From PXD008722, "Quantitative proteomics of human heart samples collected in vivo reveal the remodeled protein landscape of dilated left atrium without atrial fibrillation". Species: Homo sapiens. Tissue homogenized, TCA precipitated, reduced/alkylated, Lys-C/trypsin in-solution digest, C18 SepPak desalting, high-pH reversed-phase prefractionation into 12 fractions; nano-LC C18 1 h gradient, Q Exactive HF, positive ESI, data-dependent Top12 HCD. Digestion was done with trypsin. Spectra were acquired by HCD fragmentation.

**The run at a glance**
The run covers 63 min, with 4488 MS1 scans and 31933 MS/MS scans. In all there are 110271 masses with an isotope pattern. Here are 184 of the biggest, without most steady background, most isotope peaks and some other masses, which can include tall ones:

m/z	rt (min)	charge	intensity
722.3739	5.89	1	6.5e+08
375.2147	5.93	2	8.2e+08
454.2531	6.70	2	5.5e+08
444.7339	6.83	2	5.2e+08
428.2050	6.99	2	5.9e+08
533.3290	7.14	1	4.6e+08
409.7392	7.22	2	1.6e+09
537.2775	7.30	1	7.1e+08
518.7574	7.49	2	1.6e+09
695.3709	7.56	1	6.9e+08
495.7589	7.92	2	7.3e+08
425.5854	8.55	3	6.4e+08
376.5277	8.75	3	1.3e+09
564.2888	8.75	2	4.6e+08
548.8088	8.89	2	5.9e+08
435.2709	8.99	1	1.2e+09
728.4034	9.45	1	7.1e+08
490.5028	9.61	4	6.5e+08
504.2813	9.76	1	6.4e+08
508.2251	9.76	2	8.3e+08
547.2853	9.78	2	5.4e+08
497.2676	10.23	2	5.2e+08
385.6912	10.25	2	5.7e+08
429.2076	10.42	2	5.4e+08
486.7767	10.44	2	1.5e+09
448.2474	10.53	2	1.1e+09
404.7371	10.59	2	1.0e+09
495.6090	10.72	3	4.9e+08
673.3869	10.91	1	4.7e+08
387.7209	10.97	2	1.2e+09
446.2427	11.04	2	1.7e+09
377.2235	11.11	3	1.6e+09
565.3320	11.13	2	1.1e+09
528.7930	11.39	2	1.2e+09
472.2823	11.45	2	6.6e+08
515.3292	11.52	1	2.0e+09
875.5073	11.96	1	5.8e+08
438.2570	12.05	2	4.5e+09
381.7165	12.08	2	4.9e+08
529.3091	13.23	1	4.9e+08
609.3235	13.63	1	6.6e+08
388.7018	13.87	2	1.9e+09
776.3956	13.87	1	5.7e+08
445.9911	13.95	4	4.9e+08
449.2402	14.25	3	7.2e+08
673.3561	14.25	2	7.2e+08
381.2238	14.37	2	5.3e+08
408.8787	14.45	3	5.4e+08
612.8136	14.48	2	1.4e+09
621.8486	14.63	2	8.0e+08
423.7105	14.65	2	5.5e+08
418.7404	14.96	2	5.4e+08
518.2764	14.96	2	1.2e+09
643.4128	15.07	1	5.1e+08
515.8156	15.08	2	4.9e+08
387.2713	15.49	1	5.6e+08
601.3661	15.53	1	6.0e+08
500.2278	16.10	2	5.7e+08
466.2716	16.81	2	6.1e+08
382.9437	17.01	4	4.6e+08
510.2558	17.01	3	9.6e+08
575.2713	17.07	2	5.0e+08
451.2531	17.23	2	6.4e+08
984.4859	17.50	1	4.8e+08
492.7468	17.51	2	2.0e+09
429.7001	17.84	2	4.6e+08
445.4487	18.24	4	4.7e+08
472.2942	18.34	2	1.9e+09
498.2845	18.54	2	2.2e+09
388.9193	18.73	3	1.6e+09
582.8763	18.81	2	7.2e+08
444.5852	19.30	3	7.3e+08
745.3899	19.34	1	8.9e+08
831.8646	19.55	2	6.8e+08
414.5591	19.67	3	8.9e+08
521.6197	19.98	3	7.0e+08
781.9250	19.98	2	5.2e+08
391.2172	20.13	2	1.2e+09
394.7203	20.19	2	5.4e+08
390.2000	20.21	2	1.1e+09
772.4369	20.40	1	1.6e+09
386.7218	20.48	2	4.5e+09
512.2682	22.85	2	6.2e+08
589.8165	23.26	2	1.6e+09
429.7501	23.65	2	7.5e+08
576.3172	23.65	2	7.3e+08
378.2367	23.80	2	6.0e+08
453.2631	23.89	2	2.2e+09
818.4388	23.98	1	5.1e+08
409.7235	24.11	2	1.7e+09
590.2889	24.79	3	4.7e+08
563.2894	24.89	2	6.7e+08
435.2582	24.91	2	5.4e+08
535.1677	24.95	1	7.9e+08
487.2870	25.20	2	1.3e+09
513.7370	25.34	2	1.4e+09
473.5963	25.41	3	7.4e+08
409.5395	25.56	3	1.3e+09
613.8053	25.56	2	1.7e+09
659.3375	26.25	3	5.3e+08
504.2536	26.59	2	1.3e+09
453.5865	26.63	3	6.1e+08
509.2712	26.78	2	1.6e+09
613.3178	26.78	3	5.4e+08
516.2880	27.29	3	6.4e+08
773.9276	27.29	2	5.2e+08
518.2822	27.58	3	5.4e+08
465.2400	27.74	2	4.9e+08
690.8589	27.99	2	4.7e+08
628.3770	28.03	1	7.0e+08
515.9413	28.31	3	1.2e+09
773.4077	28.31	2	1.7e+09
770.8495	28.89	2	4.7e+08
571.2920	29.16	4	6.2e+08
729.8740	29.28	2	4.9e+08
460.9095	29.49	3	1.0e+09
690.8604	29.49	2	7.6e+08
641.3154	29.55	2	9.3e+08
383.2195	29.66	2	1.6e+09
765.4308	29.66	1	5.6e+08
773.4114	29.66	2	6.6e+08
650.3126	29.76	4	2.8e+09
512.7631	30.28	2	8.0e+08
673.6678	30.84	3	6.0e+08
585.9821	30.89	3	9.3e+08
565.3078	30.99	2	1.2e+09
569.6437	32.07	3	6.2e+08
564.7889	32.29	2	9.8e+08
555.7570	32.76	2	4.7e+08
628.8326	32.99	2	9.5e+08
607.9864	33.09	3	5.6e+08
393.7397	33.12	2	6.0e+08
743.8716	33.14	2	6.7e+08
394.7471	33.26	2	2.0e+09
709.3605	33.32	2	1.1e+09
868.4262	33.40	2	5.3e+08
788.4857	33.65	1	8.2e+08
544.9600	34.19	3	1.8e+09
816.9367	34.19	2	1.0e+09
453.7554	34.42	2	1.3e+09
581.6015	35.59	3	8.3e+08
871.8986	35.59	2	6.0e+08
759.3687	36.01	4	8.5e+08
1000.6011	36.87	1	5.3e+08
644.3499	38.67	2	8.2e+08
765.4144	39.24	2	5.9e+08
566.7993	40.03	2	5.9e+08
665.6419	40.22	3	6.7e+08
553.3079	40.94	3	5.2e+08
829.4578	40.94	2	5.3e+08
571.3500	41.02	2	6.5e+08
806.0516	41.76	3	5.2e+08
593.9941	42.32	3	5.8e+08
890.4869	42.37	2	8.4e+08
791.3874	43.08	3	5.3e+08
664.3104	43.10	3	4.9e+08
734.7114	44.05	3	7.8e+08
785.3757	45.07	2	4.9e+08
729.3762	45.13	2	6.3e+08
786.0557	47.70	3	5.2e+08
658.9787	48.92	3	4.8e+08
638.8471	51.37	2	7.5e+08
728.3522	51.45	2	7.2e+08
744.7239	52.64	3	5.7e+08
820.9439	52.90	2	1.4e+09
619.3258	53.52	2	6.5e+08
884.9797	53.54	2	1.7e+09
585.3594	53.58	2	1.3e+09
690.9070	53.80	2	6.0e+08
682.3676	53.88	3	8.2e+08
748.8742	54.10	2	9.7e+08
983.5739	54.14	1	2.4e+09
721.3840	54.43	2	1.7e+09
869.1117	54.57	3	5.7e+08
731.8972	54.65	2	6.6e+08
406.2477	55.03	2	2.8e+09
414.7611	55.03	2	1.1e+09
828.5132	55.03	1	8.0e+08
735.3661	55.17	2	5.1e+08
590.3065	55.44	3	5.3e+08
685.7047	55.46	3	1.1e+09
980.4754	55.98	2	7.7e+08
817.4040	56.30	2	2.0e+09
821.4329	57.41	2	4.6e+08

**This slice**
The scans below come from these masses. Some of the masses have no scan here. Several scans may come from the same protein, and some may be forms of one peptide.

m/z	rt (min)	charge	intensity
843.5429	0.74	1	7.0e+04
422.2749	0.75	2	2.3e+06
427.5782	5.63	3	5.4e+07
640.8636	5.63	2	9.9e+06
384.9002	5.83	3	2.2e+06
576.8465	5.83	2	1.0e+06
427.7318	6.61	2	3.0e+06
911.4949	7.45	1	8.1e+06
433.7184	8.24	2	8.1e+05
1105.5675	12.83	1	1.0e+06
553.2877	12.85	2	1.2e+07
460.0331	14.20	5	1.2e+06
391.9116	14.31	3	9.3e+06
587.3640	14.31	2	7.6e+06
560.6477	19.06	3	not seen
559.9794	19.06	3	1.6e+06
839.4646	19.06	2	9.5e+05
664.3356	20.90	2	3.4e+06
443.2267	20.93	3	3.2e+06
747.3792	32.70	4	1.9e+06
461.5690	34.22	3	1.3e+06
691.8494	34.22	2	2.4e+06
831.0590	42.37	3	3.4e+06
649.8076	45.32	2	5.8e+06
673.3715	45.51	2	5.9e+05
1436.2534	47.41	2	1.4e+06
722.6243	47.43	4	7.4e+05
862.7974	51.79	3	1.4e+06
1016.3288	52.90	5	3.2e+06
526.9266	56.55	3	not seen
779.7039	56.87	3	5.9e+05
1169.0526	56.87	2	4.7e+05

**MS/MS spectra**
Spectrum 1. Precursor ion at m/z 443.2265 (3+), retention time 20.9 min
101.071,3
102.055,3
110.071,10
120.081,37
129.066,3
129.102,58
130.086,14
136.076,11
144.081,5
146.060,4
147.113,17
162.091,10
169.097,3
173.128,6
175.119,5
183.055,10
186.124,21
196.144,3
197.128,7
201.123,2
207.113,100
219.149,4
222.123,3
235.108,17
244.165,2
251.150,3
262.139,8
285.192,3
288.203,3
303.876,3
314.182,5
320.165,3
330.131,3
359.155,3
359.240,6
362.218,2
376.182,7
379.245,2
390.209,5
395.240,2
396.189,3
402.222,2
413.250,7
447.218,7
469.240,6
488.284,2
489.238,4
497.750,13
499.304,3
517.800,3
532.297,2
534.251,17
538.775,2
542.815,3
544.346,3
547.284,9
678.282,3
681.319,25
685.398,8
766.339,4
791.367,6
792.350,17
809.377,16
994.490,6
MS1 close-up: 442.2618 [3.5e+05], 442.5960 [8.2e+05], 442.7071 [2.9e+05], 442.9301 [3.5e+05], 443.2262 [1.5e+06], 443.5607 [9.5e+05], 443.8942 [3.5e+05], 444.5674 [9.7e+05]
Hits:
  SFVGKQFSANDK [very high]
Protein: Phosphoglucomutase-1 (PGM1, P36871)
Marked peaks: immonium Q at 101.071; immonium F at 120.081; y1-H2O at 129.102; y1-NH3 at 130.086; y1 at 147.113; GK internal at 186.124; a2 at 207.113; b2 at 235.108; y2 at 262.139; VGK internal at 285.192; GKQ internal at 314.182; y3-NH3 at 359.155; y3 at 376.182; y7-H2O++ at 396.189; VGKQ internal at 413.250; y4 at 447.218; y8++ at 469.240; y9-NH3++ at 489.238; y9++ at 497.750; y5 at 534.251; y10-NH3++ at 538.775; y10++ at 547.284; y6 at 681.319; y7-H2O at 791.367; y7-NH3 at 792.350; y7 at 809.377; y9 at 994.490

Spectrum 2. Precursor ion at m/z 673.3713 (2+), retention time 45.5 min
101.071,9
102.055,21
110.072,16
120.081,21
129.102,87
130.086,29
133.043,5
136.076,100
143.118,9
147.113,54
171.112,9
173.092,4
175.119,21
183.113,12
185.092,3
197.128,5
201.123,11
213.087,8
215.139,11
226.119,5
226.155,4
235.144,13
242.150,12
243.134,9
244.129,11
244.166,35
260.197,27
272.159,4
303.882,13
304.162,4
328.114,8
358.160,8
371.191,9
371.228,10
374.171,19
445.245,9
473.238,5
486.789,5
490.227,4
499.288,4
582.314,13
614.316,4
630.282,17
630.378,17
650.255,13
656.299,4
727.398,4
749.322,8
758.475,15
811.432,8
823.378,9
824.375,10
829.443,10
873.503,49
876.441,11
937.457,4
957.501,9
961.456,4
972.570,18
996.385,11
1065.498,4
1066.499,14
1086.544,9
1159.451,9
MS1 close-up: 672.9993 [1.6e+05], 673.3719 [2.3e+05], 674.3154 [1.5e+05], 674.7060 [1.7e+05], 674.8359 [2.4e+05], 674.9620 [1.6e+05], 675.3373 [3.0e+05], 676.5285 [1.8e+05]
Hits:
  [-17.0265]-QVYVDKLQELK [very high]
Protein: Heat shock 70 kDa protein 4L (HSPA4L, O95757)
Marked peaks: immonium Q at 101.071; immonium E at 102.055; y1-H2O at 129.102; y1-NH3 at 130.086; immonium Y at 136.076; y1 at 147.113; a2 at 183.113; EL-CO internal at 215.139; LQ internal at 242.150; EL internal at 243.134; DK internal at 244.129; y2 at 260.197; LQE internal at 371.191; y3-H2O at 371.228; b3 at 374.171; a4 at 445.245; b4 at 473.238; y8++ at 486.789; y4-H2O at 499.288; y5 at 630.378; y6 at 758.475; b7-H2O at 811.432; b7 at 829.443; y7 at 873.503; b8 at 957.501; y8 at 972.570; b9 at 1086.544

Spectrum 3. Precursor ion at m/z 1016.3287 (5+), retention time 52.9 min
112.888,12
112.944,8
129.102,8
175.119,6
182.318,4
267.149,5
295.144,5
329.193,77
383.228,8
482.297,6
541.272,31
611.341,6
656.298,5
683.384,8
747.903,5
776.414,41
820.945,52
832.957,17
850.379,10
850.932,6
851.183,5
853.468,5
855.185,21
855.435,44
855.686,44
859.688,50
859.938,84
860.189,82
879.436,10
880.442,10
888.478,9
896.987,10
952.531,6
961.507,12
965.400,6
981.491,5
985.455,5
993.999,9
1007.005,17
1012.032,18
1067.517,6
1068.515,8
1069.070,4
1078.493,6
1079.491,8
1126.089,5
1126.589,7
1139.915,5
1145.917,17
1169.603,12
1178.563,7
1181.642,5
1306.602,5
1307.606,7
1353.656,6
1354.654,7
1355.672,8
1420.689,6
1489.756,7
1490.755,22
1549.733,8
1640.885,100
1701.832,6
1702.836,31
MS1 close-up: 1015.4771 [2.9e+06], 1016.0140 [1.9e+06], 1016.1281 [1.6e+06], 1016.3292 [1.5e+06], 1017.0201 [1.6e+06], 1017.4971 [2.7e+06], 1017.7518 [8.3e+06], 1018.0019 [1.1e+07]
Hits: unknown
Several fragments fit a peptide of similar m/z: TPLAVELEVLDGHDPDPGR (2+, m/z 1015.51): y1 at 175.119; y3 at 329.193; b4 at 383.228; b5 at 482.297; y5 at 541.272; b6 at 611.341; y6 at 656.298; y8 at 850.379; b8 at 853.468; b9 at 952.531; y10 at 1078.493; y12 at 1306.602; b14 at 1489.756; b16 at 1701.832

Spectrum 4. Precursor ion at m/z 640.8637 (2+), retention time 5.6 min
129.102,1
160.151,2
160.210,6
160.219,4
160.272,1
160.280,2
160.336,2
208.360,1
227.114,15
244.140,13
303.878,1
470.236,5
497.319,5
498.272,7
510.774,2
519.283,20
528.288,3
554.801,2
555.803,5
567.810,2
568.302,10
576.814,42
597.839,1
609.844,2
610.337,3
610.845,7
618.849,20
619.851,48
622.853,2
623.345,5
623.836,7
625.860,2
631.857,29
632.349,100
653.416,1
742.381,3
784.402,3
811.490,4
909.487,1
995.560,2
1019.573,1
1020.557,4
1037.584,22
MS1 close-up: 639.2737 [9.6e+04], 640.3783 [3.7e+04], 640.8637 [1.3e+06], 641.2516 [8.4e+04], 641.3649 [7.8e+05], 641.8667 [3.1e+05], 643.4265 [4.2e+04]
Hits:
  SRPETGRPRPK [very high]
Protein: Small ribosomal subunit protein eS10 (RPS10, P46783) (or a close relative)
Marked peaks: y1-H2O at 129.102; b2-NH3 at 227.114; b2 at 244.140; b4 at 470.236; y4 at 497.319; b9-NH3++ at 510.774; b9++ at 519.283; b10++ at 567.810; precursor-H2O++ at 631.857; precursor-NH3++ at 632.349; y5 at 653.416; b7 at 784.402; y7 at 811.490; y9-H2O at 1019.573; y9-NH3 at 1020.557; y9 at 1037.584

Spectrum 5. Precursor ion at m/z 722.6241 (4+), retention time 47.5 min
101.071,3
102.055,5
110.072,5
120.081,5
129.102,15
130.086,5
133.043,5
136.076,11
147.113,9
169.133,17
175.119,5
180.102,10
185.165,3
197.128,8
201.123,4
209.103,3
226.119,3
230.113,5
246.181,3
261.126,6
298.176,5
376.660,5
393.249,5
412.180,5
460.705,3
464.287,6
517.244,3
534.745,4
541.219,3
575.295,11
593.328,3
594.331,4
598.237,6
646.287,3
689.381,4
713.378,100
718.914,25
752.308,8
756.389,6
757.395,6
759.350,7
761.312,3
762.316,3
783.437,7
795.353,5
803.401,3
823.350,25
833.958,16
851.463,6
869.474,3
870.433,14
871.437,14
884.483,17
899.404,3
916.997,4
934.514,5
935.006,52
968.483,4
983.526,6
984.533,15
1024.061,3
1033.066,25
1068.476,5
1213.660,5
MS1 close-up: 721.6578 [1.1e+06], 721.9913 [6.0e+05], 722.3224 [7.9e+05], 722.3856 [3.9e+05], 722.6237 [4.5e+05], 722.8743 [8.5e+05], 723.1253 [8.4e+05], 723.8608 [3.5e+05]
Hits:
  AHNM[+15.9949]AGPGAPVTTTEPVTVQ[+0.9840]EILQRPR [low]
  AHNM[+15.9949]AGPGAPVTTTEPVTVQEILQ[+0.9840]RPR [low]
Protein: Myosin-binding protein C, cardiac-type (MYBPC3, Q14896)
Marked peaks, taking the likeliest candidate: immonium Q at 101.071; immonium E at 102.055; immonium H at 110.072; y1 at 175.119; b2 at 209.103; AGP internal at 226.119; PVT internal at 298.176; b8++ at 376.660; b9++ at 412.180; b10++ at 460.705; b5 at 541.219; b6 at 598.237; y12++ at 718.914; b8 at 752.308; b9-CH4SO at 759.350; y13++ at 783.437; a9 at 795.353; b9 at 823.350; y14++ at 833.958; y15++ at 884.483; y16++ at 935.006; y17++ at 984.533; y18-H2O++ at 1024.061; y18++ at 1033.066

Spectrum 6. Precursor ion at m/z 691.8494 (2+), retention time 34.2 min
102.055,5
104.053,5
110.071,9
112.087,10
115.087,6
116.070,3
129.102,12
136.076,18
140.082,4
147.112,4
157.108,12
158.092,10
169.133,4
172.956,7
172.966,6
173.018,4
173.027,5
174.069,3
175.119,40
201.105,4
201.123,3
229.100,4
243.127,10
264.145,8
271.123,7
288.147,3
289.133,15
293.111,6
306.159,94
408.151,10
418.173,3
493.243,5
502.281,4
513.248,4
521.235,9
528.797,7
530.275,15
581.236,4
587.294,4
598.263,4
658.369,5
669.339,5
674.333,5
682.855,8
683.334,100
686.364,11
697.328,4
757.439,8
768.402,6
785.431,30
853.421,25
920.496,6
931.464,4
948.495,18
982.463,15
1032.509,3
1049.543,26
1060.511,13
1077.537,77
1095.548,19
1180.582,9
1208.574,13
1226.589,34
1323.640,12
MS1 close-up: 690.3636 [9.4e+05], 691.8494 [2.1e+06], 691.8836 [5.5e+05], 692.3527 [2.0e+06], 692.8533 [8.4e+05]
Hits:
  RMIEGVVYEMR [very high]
Protein: Myosin-binding protein C, cardiac-type (MYBPC3, Q14896)
Marked peaks: immonium E at 102.055; immonium M at 104.053; immonium R-NH3 at 112.087; immonium Y at 136.076; y1-H2O at 157.108; y1-NH3 at 158.092; y1 at 175.119; b2-NH3 at 271.123; b2 at 288.147; y2-NH3 at 289.133; YE internal at 293.111; y2 at 306.159; y3-NH3 at 418.173; a4 at 502.281; b4-NH3 at 513.248; b4 at 530.275; y4-NH3 at 581.236; b5 at 587.294; y4 at 598.263; a6 at 658.369; b6-NH3 at 669.339; precursor-NH3++ at 683.334; b6 at 686.364; y5 at 697.328; a7 at 757.439; b7-NH3 at 768.402; b7 at 785.431; y7 at 853.421; a8 at 920.496; b8-NH3 at 931.464; b8 at 948.495; y8 at 982.463; a9 at 1049.543; b9-NH3 at 1060.511; b9 at 1077.537; y9 at 1095.548; a10 at 1180.582; b10 at 1208.574; y10 at 1226.589

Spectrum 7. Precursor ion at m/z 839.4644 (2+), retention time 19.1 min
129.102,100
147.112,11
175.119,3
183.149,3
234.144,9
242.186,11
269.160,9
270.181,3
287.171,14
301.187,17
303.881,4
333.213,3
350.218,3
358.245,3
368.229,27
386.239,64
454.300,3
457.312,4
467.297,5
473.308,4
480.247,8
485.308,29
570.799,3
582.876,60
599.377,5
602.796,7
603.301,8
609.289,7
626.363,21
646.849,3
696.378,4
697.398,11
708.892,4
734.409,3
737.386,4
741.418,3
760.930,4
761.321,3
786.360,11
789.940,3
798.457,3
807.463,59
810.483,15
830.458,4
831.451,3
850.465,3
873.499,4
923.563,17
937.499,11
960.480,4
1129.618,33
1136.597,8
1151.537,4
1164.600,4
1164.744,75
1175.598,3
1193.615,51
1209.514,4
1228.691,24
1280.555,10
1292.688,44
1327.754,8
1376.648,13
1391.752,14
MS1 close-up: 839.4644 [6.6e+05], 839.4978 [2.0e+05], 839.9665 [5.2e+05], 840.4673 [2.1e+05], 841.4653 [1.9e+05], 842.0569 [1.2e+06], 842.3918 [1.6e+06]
Hits:
  GTKVVGAQSLKEM[+15.9949]VSK [very high]
Protein: 6-phosphogluconate dehydrogenase, decarboxylating (PGD, P52209)
Marked peaks: y1-H2O at 129.102; y1 at 147.112; y2 at 234.144; b3-H2O at 269.160; b3 at 287.171; y3 at 333.213; a4 at 358.245; b4-H2O at 368.229; b4 at 386.239; a5 at 457.312; b5-H2O at 467.297; y4 at 480.247; b5 at 485.308; y5 at 609.289; y12++ at 646.849; y13++ at 696.378; y6 at 737.386; b8 at 741.418; precursor-CH4SO++ at 807.463; precursor-H2O++ at 830.458; y7 at 850.465; y8-CH4SO at 873.499; y8 at 937.499; y11-CH4SO at 1129.618; y10 at 1136.597; y11-H2O at 1175.598; y11 at 1193.615; y12-CH4SO at 1228.691; y12 at 1292.688; y13-CH4SO at 1327.754; y13 at 1391.752

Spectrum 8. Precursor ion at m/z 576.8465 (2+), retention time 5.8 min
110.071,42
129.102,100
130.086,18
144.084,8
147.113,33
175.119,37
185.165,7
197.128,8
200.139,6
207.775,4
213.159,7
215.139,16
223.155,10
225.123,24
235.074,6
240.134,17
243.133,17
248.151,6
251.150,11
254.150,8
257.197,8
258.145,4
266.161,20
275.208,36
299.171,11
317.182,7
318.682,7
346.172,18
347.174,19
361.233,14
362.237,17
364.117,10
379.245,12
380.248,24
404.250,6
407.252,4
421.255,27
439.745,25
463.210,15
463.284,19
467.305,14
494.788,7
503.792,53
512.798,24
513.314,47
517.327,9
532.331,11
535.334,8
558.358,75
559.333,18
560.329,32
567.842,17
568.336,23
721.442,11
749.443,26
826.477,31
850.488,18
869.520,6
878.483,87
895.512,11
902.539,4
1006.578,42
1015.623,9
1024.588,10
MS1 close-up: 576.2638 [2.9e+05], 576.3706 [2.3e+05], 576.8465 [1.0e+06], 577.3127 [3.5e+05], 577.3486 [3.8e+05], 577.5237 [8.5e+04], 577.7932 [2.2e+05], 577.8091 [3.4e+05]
Hits:
  HLRQTIQ[+0.9840]KK [very high]
Protein: Myosin-binding protein C, cardiac-type (MYBPC3, Q14896)
Marked peaks: immonium H at 110.071; y1-H2O at 129.102; y1-NH3 at 130.086; y1 at 147.113; a2 at 223.155; b2 at 251.150; y2-H2O at 257.197; y2 at 275.208; b5++ at 318.682; y3 at 404.250; b3 at 407.252; b7++ at 439.745; b8-H2O++ at 494.788; b8++ at 503.792; precursor-H2O++ at 567.842; precursor-NH3++ at 568.336; a6 at 721.442; b6 at 749.443; a7 at 850.488; b7 at 878.483; y7 at 902.539; b8 at 1006.578; y8 at 1015.623

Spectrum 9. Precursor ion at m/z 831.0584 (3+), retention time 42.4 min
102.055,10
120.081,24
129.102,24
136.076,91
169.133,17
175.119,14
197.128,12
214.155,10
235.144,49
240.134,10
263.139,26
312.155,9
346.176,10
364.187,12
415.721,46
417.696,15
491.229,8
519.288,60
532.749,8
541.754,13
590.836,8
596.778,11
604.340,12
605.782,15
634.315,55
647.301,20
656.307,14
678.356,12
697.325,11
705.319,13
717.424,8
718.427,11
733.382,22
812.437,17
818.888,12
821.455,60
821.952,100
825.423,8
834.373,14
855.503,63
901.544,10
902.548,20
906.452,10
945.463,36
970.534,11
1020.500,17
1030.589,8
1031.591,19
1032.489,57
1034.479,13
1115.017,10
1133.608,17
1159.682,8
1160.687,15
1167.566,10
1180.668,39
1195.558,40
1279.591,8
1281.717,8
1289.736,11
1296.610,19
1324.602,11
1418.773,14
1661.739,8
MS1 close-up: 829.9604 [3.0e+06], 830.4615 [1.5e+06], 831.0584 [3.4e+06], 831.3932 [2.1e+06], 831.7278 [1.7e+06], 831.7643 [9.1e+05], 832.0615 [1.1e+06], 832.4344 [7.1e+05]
Hits:
  VYTVEKADNFEYSDPVDGSISR [very high]
Protein: Phosphoglucomutase-1 (PGM1, P36871)
Marked peaks: immonium E at 102.055; immonium F at 120.081; immonium Y at 136.076; PV-CO internal at 169.133; y1 at 175.119; PV internal at 197.128; a2 at 235.144; b2 at 263.139; DPV internal at 312.155; b3-H2O at 346.176; b3 at 364.187; y8++ at 415.721; y5 at 519.288; y6 at 634.315; y7 at 733.382; b8 at 906.452; y9 at 945.463; b9 at 1020.500; y10 at 1032.489; y20++ at 1115.017; b10 at 1167.566; y11 at 1195.558; b11-NH3 at 1279.591; b11 at 1296.610; y12 at 1324.602; b14 at 1661.739
Likely co-fragmented peptide: QLEEKEALISQLTR (2+, m/z 829.46): y5 at 604.340; y6 at 717.424; y8 at 901.544; y9 at 1030.589

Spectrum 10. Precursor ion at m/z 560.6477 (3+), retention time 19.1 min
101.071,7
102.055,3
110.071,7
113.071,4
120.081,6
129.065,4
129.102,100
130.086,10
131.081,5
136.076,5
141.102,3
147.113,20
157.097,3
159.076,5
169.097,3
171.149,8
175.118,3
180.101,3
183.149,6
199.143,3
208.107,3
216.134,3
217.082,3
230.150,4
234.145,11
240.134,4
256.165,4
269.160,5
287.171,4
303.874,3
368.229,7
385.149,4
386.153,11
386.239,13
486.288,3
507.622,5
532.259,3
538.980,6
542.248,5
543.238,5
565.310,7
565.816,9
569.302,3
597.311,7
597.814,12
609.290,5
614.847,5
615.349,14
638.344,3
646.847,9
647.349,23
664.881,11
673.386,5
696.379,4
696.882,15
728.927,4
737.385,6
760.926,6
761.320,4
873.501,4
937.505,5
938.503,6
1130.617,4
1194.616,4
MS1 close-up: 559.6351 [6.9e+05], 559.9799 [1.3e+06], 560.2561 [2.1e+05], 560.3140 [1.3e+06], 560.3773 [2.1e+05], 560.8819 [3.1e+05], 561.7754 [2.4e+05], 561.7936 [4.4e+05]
Hits:
  GTKVVGAQSLKEM[+15.9949]VSK via the M+2 peak [very high]
Protein: 6-phosphogluconate dehydrogenase, decarboxylating (PGD, P52209)
Marked peaks: immonium Q at 101.071; immonium E at 102.055; y1-H2O at 129.102; y1-NH3 at 130.086; a2 at 131.081; y1 at 147.113; b2 at 159.076; y2-H2O at 216.134; y2 at 234.145; VVG internal at 256.165; b3-H2O at 269.160; b3 at 287.171; b4-H2O at 368.229; b4 at 386.239; y11-CH4SO++ at 565.310; y11-CH4SO++ 13C at 565.816; y11++ at 597.311; y11++ 13C at 597.814; y5 at 609.290; y12-CH4SO++ at 614.847; y12-CH4SO++ 13C at 615.349; y12++ at 646.847; y12++ 13C at 647.349; y6-CH4SO at 673.386; y13++ at 696.379; y13++ 13C at 696.882; y6 at 737.385; y8-CH4SO at 873.501; y8 at 937.505; y8 13C at 938.503

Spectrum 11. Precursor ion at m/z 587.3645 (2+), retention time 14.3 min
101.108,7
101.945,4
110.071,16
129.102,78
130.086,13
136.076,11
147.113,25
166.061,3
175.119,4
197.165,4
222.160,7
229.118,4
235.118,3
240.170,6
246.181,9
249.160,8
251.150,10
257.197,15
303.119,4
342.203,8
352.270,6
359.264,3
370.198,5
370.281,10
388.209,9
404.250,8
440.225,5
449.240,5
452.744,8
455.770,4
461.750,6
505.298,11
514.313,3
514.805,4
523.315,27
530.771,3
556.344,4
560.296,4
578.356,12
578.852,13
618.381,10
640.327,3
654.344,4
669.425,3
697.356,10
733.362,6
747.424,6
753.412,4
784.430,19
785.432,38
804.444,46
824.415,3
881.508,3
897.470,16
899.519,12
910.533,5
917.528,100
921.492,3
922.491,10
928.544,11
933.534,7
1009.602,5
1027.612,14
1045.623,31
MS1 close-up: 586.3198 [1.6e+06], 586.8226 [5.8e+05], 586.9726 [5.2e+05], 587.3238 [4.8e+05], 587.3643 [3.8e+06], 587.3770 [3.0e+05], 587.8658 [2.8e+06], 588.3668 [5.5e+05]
Hits:
  KKLGELTGTVK [very high]
Protein: Mitochondrial import inner membrane translocase subunit TIM44 (TIMM44, O43615)
Marked peaks: a1 at 101.108; y1-H2O at 129.102; y1-NH3 at 130.086; y1 at 147.113; b2-NH3 at 240.170; y2 at 246.181; b2 at 257.197; b3-H2O at 352.270; b3 at 370.281; y4 at 404.250; b9-H2O++ at 455.770; y5 at 505.298; b10++ at 514.313; y10-NH3++ at 514.805; y10++ at 523.315; b5 at 556.344; precursor-H2O++ at 578.356; precursor-NH3++ at 578.852; y6 at 618.381; b6 at 669.425; y7 at 747.424; y8 at 804.444; y9-H2O at 899.519; b9-H2O at 910.533; y9 at 917.528; b9 at 928.544; b10-H2O at 1009.602; b10 at 1027.612; y10 at 1045.623

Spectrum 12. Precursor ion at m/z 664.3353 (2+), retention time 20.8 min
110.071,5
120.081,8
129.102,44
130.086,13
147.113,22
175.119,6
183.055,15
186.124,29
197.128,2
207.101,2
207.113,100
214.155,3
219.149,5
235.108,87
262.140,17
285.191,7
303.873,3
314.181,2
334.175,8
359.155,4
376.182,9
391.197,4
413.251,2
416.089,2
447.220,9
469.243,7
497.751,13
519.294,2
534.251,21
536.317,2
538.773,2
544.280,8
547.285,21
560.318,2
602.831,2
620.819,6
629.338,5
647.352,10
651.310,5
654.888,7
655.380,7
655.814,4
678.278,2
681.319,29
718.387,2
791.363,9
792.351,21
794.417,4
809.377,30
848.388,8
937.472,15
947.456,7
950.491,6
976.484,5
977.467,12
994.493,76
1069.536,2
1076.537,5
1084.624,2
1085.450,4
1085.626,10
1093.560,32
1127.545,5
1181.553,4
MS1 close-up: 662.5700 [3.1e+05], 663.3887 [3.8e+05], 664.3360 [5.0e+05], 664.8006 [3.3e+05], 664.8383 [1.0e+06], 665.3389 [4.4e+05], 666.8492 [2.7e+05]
The same neutral mass as scan 1, in a different charge state and at about the same time. The peaks in common include that scan's y4, y5, y6, y7, y8++, y9, y9++ and y10++.
Hits:
  SFVGKQFSANDK [very high]
Protein: Phosphoglucomutase-1 (PGM1, P36871)
Marked peaks: immonium F at 120.081; y1-H2O at 129.102; y1-NH3 at 130.086; y1 at 147.113; GK internal at 186.124; a2 at 207.113; b2 at 235.108; y2 at 262.140; VGK internal at 285.191; GKQ internal at 314.181; b3 at 334.175; y3-NH3 at 359.155; y3 at 376.182; b4 at 391.197; VGKQ internal at 413.251; y4 at 447.220; y8++ at 469.243; y9++ at 497.751; b5 at 519.294; y5 at 534.251; y10-NH3++ at 538.773; y10++ at 547.285; y11++ at 620.819; b6-H2O at 629.338; b6 at 647.352; y6 at 681.319; y7-H2O at 791.363; y7-NH3 at 792.351; b7 at 794.417; y7 at 809.377; y8 at 937.472; y9-H2O at 976.484; y9-NH3 at 977.467; y9 at 994.493; y10-NH3 at 1076.537; y10 at 1093.560; b11 at 1181.553

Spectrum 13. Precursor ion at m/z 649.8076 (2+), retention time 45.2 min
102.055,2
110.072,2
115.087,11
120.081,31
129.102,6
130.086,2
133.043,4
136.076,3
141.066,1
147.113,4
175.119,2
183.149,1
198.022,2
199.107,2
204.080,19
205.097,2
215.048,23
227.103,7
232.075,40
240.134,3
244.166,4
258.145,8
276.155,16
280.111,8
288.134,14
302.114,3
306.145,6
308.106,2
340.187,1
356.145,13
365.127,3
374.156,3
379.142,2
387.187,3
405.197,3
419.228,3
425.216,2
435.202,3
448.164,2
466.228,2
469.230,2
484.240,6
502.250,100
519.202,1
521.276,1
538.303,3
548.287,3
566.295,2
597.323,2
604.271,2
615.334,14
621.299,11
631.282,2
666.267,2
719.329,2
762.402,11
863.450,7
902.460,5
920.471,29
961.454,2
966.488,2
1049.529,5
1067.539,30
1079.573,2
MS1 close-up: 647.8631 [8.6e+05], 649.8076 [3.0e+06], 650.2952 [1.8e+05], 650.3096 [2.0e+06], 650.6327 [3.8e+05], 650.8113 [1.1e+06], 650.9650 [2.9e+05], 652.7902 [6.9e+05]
Hits:
  AC[+57.0215]FGTFLPEEK [very high]
Protein: Succinate dehydrogenase assembly factor 3, mitochondrial (SDHAF3, Q9NRP4)
Marked peaks: immonium E at 102.055; immonium F at 120.081; y1-H2O at 129.102; y1-NH3 at 130.086; immonium C(cam) at 133.043; y1 at 147.113; PE-CO internal at 199.107; a2 at 204.080; FG internal at 205.097; PE internal at 227.103; b2 at 232.075; y2-H2O at 258.145; y2 at 276.155; C[+57.0215]F-CO internal at 280.111; FGT-H2O internal at 288.134; FGT internal at 306.145; C[+57.0215]F internal at 308.106; LPE internal at 340.187; PEE internal at 356.145; C[+57.0215]FG internal at 365.127; b3 at 379.142; y3-H2O at 387.187; y3 at 405.197; GTFL internal at 419.228; LPEE internal at 469.230; y4-H2O at 484.240; y4 at 502.250; b5-H2O at 519.202; y5-H2O at 597.323; y5 at 615.334; b6-H2O at 666.267; y6 at 762.402; y7 at 863.450; y8-H2O at 902.460; y8 at 920.471; y9-H2O at 1049.529; y9 at 1067.539

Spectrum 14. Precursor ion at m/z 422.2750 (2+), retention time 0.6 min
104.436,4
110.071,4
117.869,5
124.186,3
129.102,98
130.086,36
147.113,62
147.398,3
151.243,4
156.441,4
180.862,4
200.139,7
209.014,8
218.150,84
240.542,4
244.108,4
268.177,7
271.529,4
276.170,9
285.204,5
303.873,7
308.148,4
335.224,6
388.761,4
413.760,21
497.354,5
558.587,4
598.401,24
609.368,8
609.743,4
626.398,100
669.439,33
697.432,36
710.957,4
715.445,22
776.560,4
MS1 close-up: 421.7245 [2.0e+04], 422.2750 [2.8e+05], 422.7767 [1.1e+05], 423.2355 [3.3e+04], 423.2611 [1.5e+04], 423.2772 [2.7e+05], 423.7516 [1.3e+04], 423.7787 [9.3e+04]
Hits:
  KRVLEAK [high]
Protein: Glycine--tRNA ligase (GARS1, P41250)
Marked peaks: y1-H2O at 129.102; y1-NH3 at 130.086; y1 at 147.113; y2-H2O at 200.139; y2 at 218.150; b2-NH3 at 268.177; b2 at 285.204; precursor-NH3++ at 413.760; b4 at 497.354; a5 at 598.401; b5-NH3 at 609.368; b5 at 626.398; a6 at 669.439; b6 at 697.432; y6 at 715.445

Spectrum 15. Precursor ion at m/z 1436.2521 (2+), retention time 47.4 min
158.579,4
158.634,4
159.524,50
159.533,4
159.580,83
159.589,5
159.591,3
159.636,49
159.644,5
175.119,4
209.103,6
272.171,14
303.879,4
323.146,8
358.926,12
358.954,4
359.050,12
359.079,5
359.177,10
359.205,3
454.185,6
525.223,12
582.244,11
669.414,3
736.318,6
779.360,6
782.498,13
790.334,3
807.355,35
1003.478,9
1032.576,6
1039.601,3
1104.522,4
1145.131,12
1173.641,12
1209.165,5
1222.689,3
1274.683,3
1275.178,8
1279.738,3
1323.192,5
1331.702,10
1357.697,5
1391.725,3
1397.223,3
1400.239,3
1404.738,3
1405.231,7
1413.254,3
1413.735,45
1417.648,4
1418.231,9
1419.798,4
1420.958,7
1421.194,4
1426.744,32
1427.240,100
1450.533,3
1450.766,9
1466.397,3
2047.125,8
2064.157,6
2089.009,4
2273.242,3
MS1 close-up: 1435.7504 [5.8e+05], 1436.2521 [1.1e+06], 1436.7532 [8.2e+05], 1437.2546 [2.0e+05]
Hits:
  AHNMAGPGAPVTTTEPVTVQEILQRPR via the M+1 peak [very high]
Protein: Myosin-binding protein C, cardiac-type (MYBPC3, Q14896)
Marked peaks: y1 at 175.119; b2 at 209.103; y2 at 272.171; b3 at 323.146; b4 at 454.185; b5 at 525.223; b6 at 582.244; y5 at 669.414; b8 at 736.318; a9 at 779.360; y6 at 782.498; b9-NH3 at 790.334; b9 at 807.355; b11 at 1003.478; y18++ at 1032.576; y8 at 1039.601; b12 at 1104.522; y21++ at 1145.131; y22++ at 1173.641; y23++ at 1209.165; y10-NH3 at 1222.689; y24++ at 1274.683; y24++ 13C at 1275.178; y25-NH3++ at 1323.192; y25++ at 1331.702; y26-NH3++ at 1391.725; y26++ at 1400.239; b15-H2O at 1417.648; precursor-H2O++ at 1426.744; precursor-NH3++ at 1427.240; y18-NH3 at 2047.125; y18 at 2064.157; b21 at 2089.009

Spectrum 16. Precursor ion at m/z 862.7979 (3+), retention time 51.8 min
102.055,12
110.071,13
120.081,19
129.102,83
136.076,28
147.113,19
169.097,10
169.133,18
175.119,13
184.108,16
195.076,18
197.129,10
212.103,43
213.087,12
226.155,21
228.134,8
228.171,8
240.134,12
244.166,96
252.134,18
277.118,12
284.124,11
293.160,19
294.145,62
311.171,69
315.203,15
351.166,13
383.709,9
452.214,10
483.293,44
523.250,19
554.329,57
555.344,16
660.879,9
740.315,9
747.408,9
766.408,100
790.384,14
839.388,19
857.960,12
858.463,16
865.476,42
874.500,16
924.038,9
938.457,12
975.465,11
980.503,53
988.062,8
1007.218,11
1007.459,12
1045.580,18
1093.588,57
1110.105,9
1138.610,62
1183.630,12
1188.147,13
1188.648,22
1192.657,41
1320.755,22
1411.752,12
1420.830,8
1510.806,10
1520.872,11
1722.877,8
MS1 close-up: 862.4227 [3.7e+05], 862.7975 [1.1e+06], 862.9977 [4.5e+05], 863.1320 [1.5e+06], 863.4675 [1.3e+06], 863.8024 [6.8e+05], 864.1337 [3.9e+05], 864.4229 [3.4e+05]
Hits:
  NPVGEDQVNLTVKVIDVPDAPAAPK [very high]
Protein: Myosin-binding protein C, cardiac-type (MYBPC3, Q14896)
Marked peaks: immonium E at 102.055; y1-H2O at 129.102; y1 at 147.113; AP internal at 169.097; PV-CO internal at 169.133; a2 at 184.108; b2-NH3 at 195.076; PV internal at 197.129; b2 at 212.103; PD internal at 213.087; y2-H2O at 226.155; QV internal at 228.134; VK internal at 228.171; APA internal at 240.134; y2 at 244.166; PDA internal at 284.124; b3-H2O at 293.160; b3-NH3 at 294.145; b3 at 311.171; y3 at 315.203; b4-NH3 at 351.166; y8++ at 383.709; PDAPA internal at 452.214; y5 at 483.293; PDAPAA internal at 523.250; y6 at 554.329; y13++ at 660.879; b7 at 740.315; b14++ at 747.408; y8 at 766.408; b8 at 839.388; y9 at 865.476; y17++ at 874.500; y18++ at 924.038; y10 at 980.503; y19++ at 988.062; y20++ at 1045.580; y11 at 1093.588; y21++ at 1110.105; y22++ at 1138.610; y23++ at 1188.147; y23++ 13C at 1188.648; y12 at 1192.657; y13 at 1320.755; y15 at 1520.872

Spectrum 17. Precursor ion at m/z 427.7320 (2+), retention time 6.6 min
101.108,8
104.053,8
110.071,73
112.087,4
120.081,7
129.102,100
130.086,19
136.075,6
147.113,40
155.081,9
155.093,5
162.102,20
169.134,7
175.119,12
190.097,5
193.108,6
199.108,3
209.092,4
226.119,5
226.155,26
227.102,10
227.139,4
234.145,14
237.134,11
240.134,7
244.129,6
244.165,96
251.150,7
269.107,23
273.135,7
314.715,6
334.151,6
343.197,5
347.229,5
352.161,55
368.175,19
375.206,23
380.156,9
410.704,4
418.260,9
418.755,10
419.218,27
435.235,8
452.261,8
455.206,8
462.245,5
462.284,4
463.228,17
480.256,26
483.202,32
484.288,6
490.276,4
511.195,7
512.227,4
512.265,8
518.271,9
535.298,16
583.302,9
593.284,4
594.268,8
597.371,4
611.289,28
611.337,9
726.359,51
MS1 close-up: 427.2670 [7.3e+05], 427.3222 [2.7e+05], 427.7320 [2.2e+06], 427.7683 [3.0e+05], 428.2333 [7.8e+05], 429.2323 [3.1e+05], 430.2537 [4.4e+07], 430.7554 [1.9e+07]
Hits:
  KDVHMPK [very high]
Protein: Small ribosomal subunit protein eS10 (RPS10, P46783) (or a close relative)
Marked peaks: a1 at 101.108; immonium M at 104.053; immonium H at 110.071; y1-H2O at 129.102; y1-NH3 at 130.086; y1 at 147.113; b2-H2O at 226.119; y2-H2O at 226.155; b2-NH3 at 227.102; y2-NH3 at 227.139; VH internal at 237.134; b2 at 244.129; y2 at 244.165; HM internal at 269.107; b3 at 343.197; DVH internal at 352.161; VHM internal at 368.175; y3 at 375.206; precursor-NH3++ at 419.218; a4 at 452.261; b4-H2O at 462.245; b4-NH3 at 463.228; b4 at 480.256; DVHM internal at 483.202; y4 at 512.265; b5-H2O at 593.284; b5-NH3 at 594.268; y5 at 611.337; y6 at 726.359

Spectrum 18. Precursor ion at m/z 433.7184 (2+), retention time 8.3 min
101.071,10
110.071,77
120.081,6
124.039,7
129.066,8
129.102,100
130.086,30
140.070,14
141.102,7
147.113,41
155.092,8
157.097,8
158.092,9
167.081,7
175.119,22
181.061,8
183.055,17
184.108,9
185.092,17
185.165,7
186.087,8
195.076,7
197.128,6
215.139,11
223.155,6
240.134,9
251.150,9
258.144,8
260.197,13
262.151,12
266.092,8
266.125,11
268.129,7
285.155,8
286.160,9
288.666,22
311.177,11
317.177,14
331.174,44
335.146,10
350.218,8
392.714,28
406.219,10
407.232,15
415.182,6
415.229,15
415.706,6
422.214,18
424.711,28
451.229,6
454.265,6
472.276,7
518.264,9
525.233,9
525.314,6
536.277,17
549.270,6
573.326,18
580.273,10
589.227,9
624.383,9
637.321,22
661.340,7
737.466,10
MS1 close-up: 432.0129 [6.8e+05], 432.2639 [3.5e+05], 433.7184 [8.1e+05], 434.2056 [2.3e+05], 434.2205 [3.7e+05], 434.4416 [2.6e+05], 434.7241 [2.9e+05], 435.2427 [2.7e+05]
Hits:
  QTTEM[+15.9949]LK [very high]
Protein: RanBP-type and C3HC4-type zinc finger-containing protein 1 (RBCK1, Q9BYM8)
Marked peaks: a1 at 101.071; y1-H2O at 129.102; y1-NH3 at 130.086; y1 at 147.113; y2 at 260.197; y3 at 407.232; precursor-H2O++ at 424.711; y4-CH4SO at 472.276; y4-H2O at 518.264; y4 at 536.277; y5-CH4SO at 573.326; b5-H2O at 589.227; y5 at 637.321

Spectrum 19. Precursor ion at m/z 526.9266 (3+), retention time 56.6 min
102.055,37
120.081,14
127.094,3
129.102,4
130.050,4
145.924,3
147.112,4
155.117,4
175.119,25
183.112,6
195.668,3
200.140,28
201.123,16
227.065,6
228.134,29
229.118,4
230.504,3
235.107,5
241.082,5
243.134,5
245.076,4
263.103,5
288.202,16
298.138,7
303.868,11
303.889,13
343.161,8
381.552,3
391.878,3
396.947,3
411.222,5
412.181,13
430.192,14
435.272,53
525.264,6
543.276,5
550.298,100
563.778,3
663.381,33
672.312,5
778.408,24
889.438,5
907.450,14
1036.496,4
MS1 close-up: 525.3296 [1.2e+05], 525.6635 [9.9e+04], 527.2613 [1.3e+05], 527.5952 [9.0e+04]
Hits:
  NLDSLEEDLDFLR [very high]
Protein: Prefoldin subunit 3 (VBP1, P61758)
Marked peaks: immonium E at 102.055; immonium F at 120.081; y1 at 175.119; SL-H2O internal at 183.112; a2 at 200.140; SL internal at 201.123; ED-H2O internal at 227.065; b2 at 228.134; LD internal at 229.118; DF-CO internal at 235.107; LE internal at 243.134; ED internal at 245.076; DF internal at 263.103; y2 at 288.202; b3 at 343.161; b4-H2O at 412.181; b4 at 430.192; y3 at 435.272; b5-H2O at 525.264; b5 at 543.276; y4 at 550.298; y5 at 663.381; y6 at 778.408; y7-H2O at 889.438; y7 at 907.450; y8 at 1036.496

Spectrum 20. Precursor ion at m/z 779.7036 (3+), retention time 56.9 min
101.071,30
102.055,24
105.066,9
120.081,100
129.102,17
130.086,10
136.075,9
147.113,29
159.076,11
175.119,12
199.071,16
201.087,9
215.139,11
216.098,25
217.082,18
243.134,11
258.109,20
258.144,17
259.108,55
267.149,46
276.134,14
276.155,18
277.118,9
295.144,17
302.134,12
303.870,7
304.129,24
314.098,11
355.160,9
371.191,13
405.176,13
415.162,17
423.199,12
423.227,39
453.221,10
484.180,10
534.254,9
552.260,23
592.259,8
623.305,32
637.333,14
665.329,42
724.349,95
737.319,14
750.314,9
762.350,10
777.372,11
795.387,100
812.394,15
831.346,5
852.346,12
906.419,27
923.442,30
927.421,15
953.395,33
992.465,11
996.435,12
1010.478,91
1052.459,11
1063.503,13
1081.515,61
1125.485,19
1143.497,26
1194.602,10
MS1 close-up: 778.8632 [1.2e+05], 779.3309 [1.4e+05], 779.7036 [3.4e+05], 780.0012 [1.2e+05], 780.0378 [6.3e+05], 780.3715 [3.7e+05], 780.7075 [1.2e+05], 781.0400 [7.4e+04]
Hits:
  FFQELFDSELASQATAEFEK [very high]
Protein: Peroxisomal biogenesis factor 19 (PEX19, P40855)
Marked peaks: immonium Q at 101.071; immonium E at 102.055; immonium F at 120.081; y1-H2O at 129.102; y1-NH3 at 130.086; y1 at 147.113; AS internal at 159.076; SE-H2O internal at 199.071; AE internal at 201.087; EL-CO internal at 215.139; SQ internal at 216.098; SE internal at 217.082; EL internal at 243.134; QE internal at 258.109; y2-H2O at 258.144; EF-H2O internal at 259.108; a2 at 267.149; FQ internal at 276.134; y2 at 276.155; EF internal at 277.118; b2 at 295.144; TAE internal at 302.134; QEL internal at 371.191; FQE internal at 405.176; b3 at 423.199; y3 at 423.227; y8-H2O++ at 453.221; y4-H2O at 534.254; y4 at 552.260; y5 at 623.305; a5 at 637.333; b5 at 665.329; y6 at 724.349; y7-H2O at 777.372; y7 at 795.387; b6 at 812.394; y8-NH3 at 906.419; y8 at 923.442; b7 at 927.421; y9-H2O at 992.465; b8-H2O at 996.435; y9 at 1010.478; y10-H2O at 1063.503; y10 at 1081.515; b9-H2O at 1125.485; b9 at 1143.497; y11 at 1194.602

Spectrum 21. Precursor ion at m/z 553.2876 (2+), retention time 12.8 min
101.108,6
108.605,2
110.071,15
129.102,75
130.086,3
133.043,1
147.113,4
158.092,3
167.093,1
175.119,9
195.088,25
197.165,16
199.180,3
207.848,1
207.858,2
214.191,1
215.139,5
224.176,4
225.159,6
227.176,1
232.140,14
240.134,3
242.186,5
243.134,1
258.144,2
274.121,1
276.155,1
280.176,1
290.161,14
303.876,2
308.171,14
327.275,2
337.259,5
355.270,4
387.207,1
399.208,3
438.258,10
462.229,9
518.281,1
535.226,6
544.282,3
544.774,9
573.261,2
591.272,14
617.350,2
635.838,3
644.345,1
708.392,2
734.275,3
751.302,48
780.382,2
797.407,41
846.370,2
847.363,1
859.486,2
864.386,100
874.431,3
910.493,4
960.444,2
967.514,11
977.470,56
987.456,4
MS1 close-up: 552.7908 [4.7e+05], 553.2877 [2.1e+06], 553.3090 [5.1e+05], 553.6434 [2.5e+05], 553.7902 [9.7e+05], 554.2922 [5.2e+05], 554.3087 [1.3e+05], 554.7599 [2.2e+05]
Hits:
  KLLC[+57.0215]ETEGR [very high]
Protein: Myosin-binding protein C, cardiac-type (MYBPC3, Q14896)
Marked peaks: a1 at 101.108; immonium C(cam) at 133.043; y1-NH3 at 158.092; y1 at 175.119; LL-CO internal at 199.180; a2 at 214.191; b2-H2O at 224.176; b2-NH3 at 225.159; LL internal at 227.176; y2 at 232.140; b2 at 242.186; LC[+57.0215] internal at 274.121; a3 at 327.275; b3-H2O at 337.259; b3 at 355.270; LLC[+57.0215] internal at 387.207; y4 at 462.229; precursor-H2O++ at 544.282; precursor-NH3++ at 544.774; y5-H2O at 573.261; y5 at 591.272; b5 at 644.345; y6-NH3 at 734.275; y6 at 751.302; y7-H2O at 846.370; y7-NH3 at 847.363; y7 at 864.386; b7 at 874.431; y8-NH3 at 960.444; y8 at 977.470

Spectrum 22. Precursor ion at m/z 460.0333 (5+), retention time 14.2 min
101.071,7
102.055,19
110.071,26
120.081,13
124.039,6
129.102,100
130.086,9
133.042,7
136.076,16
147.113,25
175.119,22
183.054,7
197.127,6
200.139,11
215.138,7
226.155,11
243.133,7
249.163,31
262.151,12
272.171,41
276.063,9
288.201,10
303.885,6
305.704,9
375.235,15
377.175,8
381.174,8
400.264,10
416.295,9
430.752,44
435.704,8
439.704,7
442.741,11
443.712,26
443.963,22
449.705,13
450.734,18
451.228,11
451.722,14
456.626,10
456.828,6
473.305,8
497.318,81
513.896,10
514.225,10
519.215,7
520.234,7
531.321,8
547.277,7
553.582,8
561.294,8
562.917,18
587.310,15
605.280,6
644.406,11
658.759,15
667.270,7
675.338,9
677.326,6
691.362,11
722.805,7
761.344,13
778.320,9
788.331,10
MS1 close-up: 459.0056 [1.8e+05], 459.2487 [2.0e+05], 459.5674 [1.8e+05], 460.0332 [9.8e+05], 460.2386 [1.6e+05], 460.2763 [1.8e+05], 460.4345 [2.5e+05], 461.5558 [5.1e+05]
Hits:
  HRHQSDHEC[+57.0215]EKLEIPKPR [very high]
Protein: AN1-type zinc finger protein 1 (ZFAND1, Q8TCF1)
Marked peaks: immonium Q at 101.071; immonium E at 102.055; immonium H at 110.071; immonium C(cam) at 133.042; y1 at 175.119; y4++ at 249.163; y2 at 272.171; y5++ at 305.704; b6++ at 381.174; y3 at 400.264; b7++ at 449.705; precursor-NH3^5 at 456.626; precursor-NH3^5 13C at 456.828; y4 at 497.318; b8++ at 514.225; b13+++ at 562.917; b10++ at 658.759; y11-NH3++ at 691.362; b11++ at 722.805; b6 at 761.344

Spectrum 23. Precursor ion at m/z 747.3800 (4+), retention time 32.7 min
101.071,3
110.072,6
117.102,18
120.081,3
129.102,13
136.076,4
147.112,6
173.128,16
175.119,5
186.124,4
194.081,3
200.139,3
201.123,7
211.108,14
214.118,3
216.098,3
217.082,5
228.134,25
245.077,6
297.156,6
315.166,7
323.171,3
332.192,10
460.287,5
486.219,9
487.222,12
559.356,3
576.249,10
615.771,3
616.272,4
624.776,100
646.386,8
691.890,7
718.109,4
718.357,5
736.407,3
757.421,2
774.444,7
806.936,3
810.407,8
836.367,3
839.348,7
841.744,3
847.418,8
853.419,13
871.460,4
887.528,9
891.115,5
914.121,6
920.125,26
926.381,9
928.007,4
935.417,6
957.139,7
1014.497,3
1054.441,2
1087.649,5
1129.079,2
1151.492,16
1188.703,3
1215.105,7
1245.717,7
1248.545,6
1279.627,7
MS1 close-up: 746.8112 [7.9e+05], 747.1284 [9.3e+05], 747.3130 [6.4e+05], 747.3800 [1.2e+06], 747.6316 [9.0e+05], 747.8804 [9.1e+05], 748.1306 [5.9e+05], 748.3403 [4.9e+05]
Hits:
  VQSIEGDNC[+57.0215]KIETEHGTSILQSVKGQK via the M+1 peak [very high]
Protein: Protein FAM185A (FAM185A, Q8N0U4)
Marked peaks: immonium Q at 101.071; immonium H at 110.072; y1-H2O at 129.102; y1 at 147.112; a2 at 200.139; b2-NH3 at 211.108; b2 at 228.134; b3-H2O at 297.156; b3 at 315.166; y3 at 332.192; y4 at 460.287; y5 at 559.356; y6 at 646.386; y13++ at 691.890; y7-NH3 at 757.421; y7 at 774.444; y15++ at 806.936; y22+++ at 810.407; y23+++ at 853.419; y16++ at 871.460; y8 at 887.528; y24+++ at 891.115; y25+++ at 920.125; y17++ at 928.007; y10 at 1087.649; y20++ at 1129.079; y11 at 1188.703; y22++ at 1215.105; y12 at 1245.717; y23++ at 1279.627

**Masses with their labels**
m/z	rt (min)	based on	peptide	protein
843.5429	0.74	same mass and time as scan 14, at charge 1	KRVLEAK	GARS1
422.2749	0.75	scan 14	KRVLEAK	GARS1
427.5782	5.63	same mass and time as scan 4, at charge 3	SRPETGRPRPK	RPS10 (or a close relative)
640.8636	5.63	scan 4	SRPETGRPRPK	RPS10 (or a close relative)
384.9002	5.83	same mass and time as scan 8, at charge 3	HLRQTIQ[+0.9840]KK	MYBPC3
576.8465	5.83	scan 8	HLRQTIQ[+0.9840]KK	MYBPC3
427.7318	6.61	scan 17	KDVHMPK	RPS10 (or a close relative)
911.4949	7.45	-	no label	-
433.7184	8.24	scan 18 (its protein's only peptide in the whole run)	QTTEM[+15.9949]LK	RBCK1 (rests on one peptide)
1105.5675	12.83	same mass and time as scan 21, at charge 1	KLLC[+57.0215]ETEGR	MYBPC3
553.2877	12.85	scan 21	KLLC[+57.0215]ETEGR	MYBPC3
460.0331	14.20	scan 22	HRHQSDHEC[+57.0215]EKLEIPKPR	ZFAND1
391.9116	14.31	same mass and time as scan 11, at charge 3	KKLGELTGTVK	TIMM44
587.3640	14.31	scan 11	KKLGELTGTVK	TIMM44
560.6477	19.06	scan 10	GTKVVGAQSLKEM[+15.9949]VSK via the M+2 peak	PGD
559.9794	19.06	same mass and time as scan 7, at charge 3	GTKVVGAQSLKEM[+15.9949]VSK	PGD
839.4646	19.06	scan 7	GTKVVGAQSLKEM[+15.9949]VSK	PGD
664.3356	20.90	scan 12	SFVGKQFSANDK	PGM1
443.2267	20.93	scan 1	SFVGKQFSANDK	PGM1
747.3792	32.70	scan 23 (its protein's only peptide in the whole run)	VQSIEGDNC[+57.0215]KIETEHGTSILQSVKGQK via the M+1 peak	FAM185A (rests on one peptide)
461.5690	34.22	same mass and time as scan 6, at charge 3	RMIEGVVYEMR	MYBPC3
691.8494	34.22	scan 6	RMIEGVVYEMR	MYBPC3
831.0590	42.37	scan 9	VYTVEKADNFEYSDPVDGSISR	PGM1
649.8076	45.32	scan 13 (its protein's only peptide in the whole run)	AC[+57.0215]FGTFLPEEK	SDHAF3 (rests on one peptide)
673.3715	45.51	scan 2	[-17.0265]-QVYVDKLQELK	HSPA4L
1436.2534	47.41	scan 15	AHNMAGPGAPVTTTEPVTVQEILQRPR via the M+1 peak	MYBPC3
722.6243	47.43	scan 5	AHNM[+15.9949]AGPGAPVTTTEPVTVQ[+0.9840]EILQRPR (site uncertain)	MYBPC3
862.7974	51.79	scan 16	NPVGEDQVNLTVKVIDVPDAPAAPK	MYBPC3
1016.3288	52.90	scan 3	no label	-
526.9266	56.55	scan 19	NLDSLEEDLDFLR	VBP1
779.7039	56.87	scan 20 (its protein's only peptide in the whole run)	FFQELFDSELASQATAEFEK	PEX19 (rests on one peptide)
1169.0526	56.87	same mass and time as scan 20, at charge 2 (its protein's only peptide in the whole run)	FFQELFDSELASQATAEFEK	PEX19 (rests on one peptide)

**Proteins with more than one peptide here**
- Scans 1, 9 and 12: 2 peptides of Phosphoglucomutase-1 (PGM1, P36871). These scans cover residues 453-486 of its 562 residues.
- Scans 4 and 17: 2 peptides of Small ribosomal subunit protein eS10 (RPS10, P46783). These scans cover residues 25-31 and 97-107 of its 165 residues. Each could also come from a close relative.
- Scans 5, 6, 8, 15, 16 and 21: 5 peptides of Myosin-binding protein C, cardiac-type (MYBPC3, Q14896). These scans cover residues 716-724, 755-779, 835-845, 946-972 and 978-986 of its 1274 residues.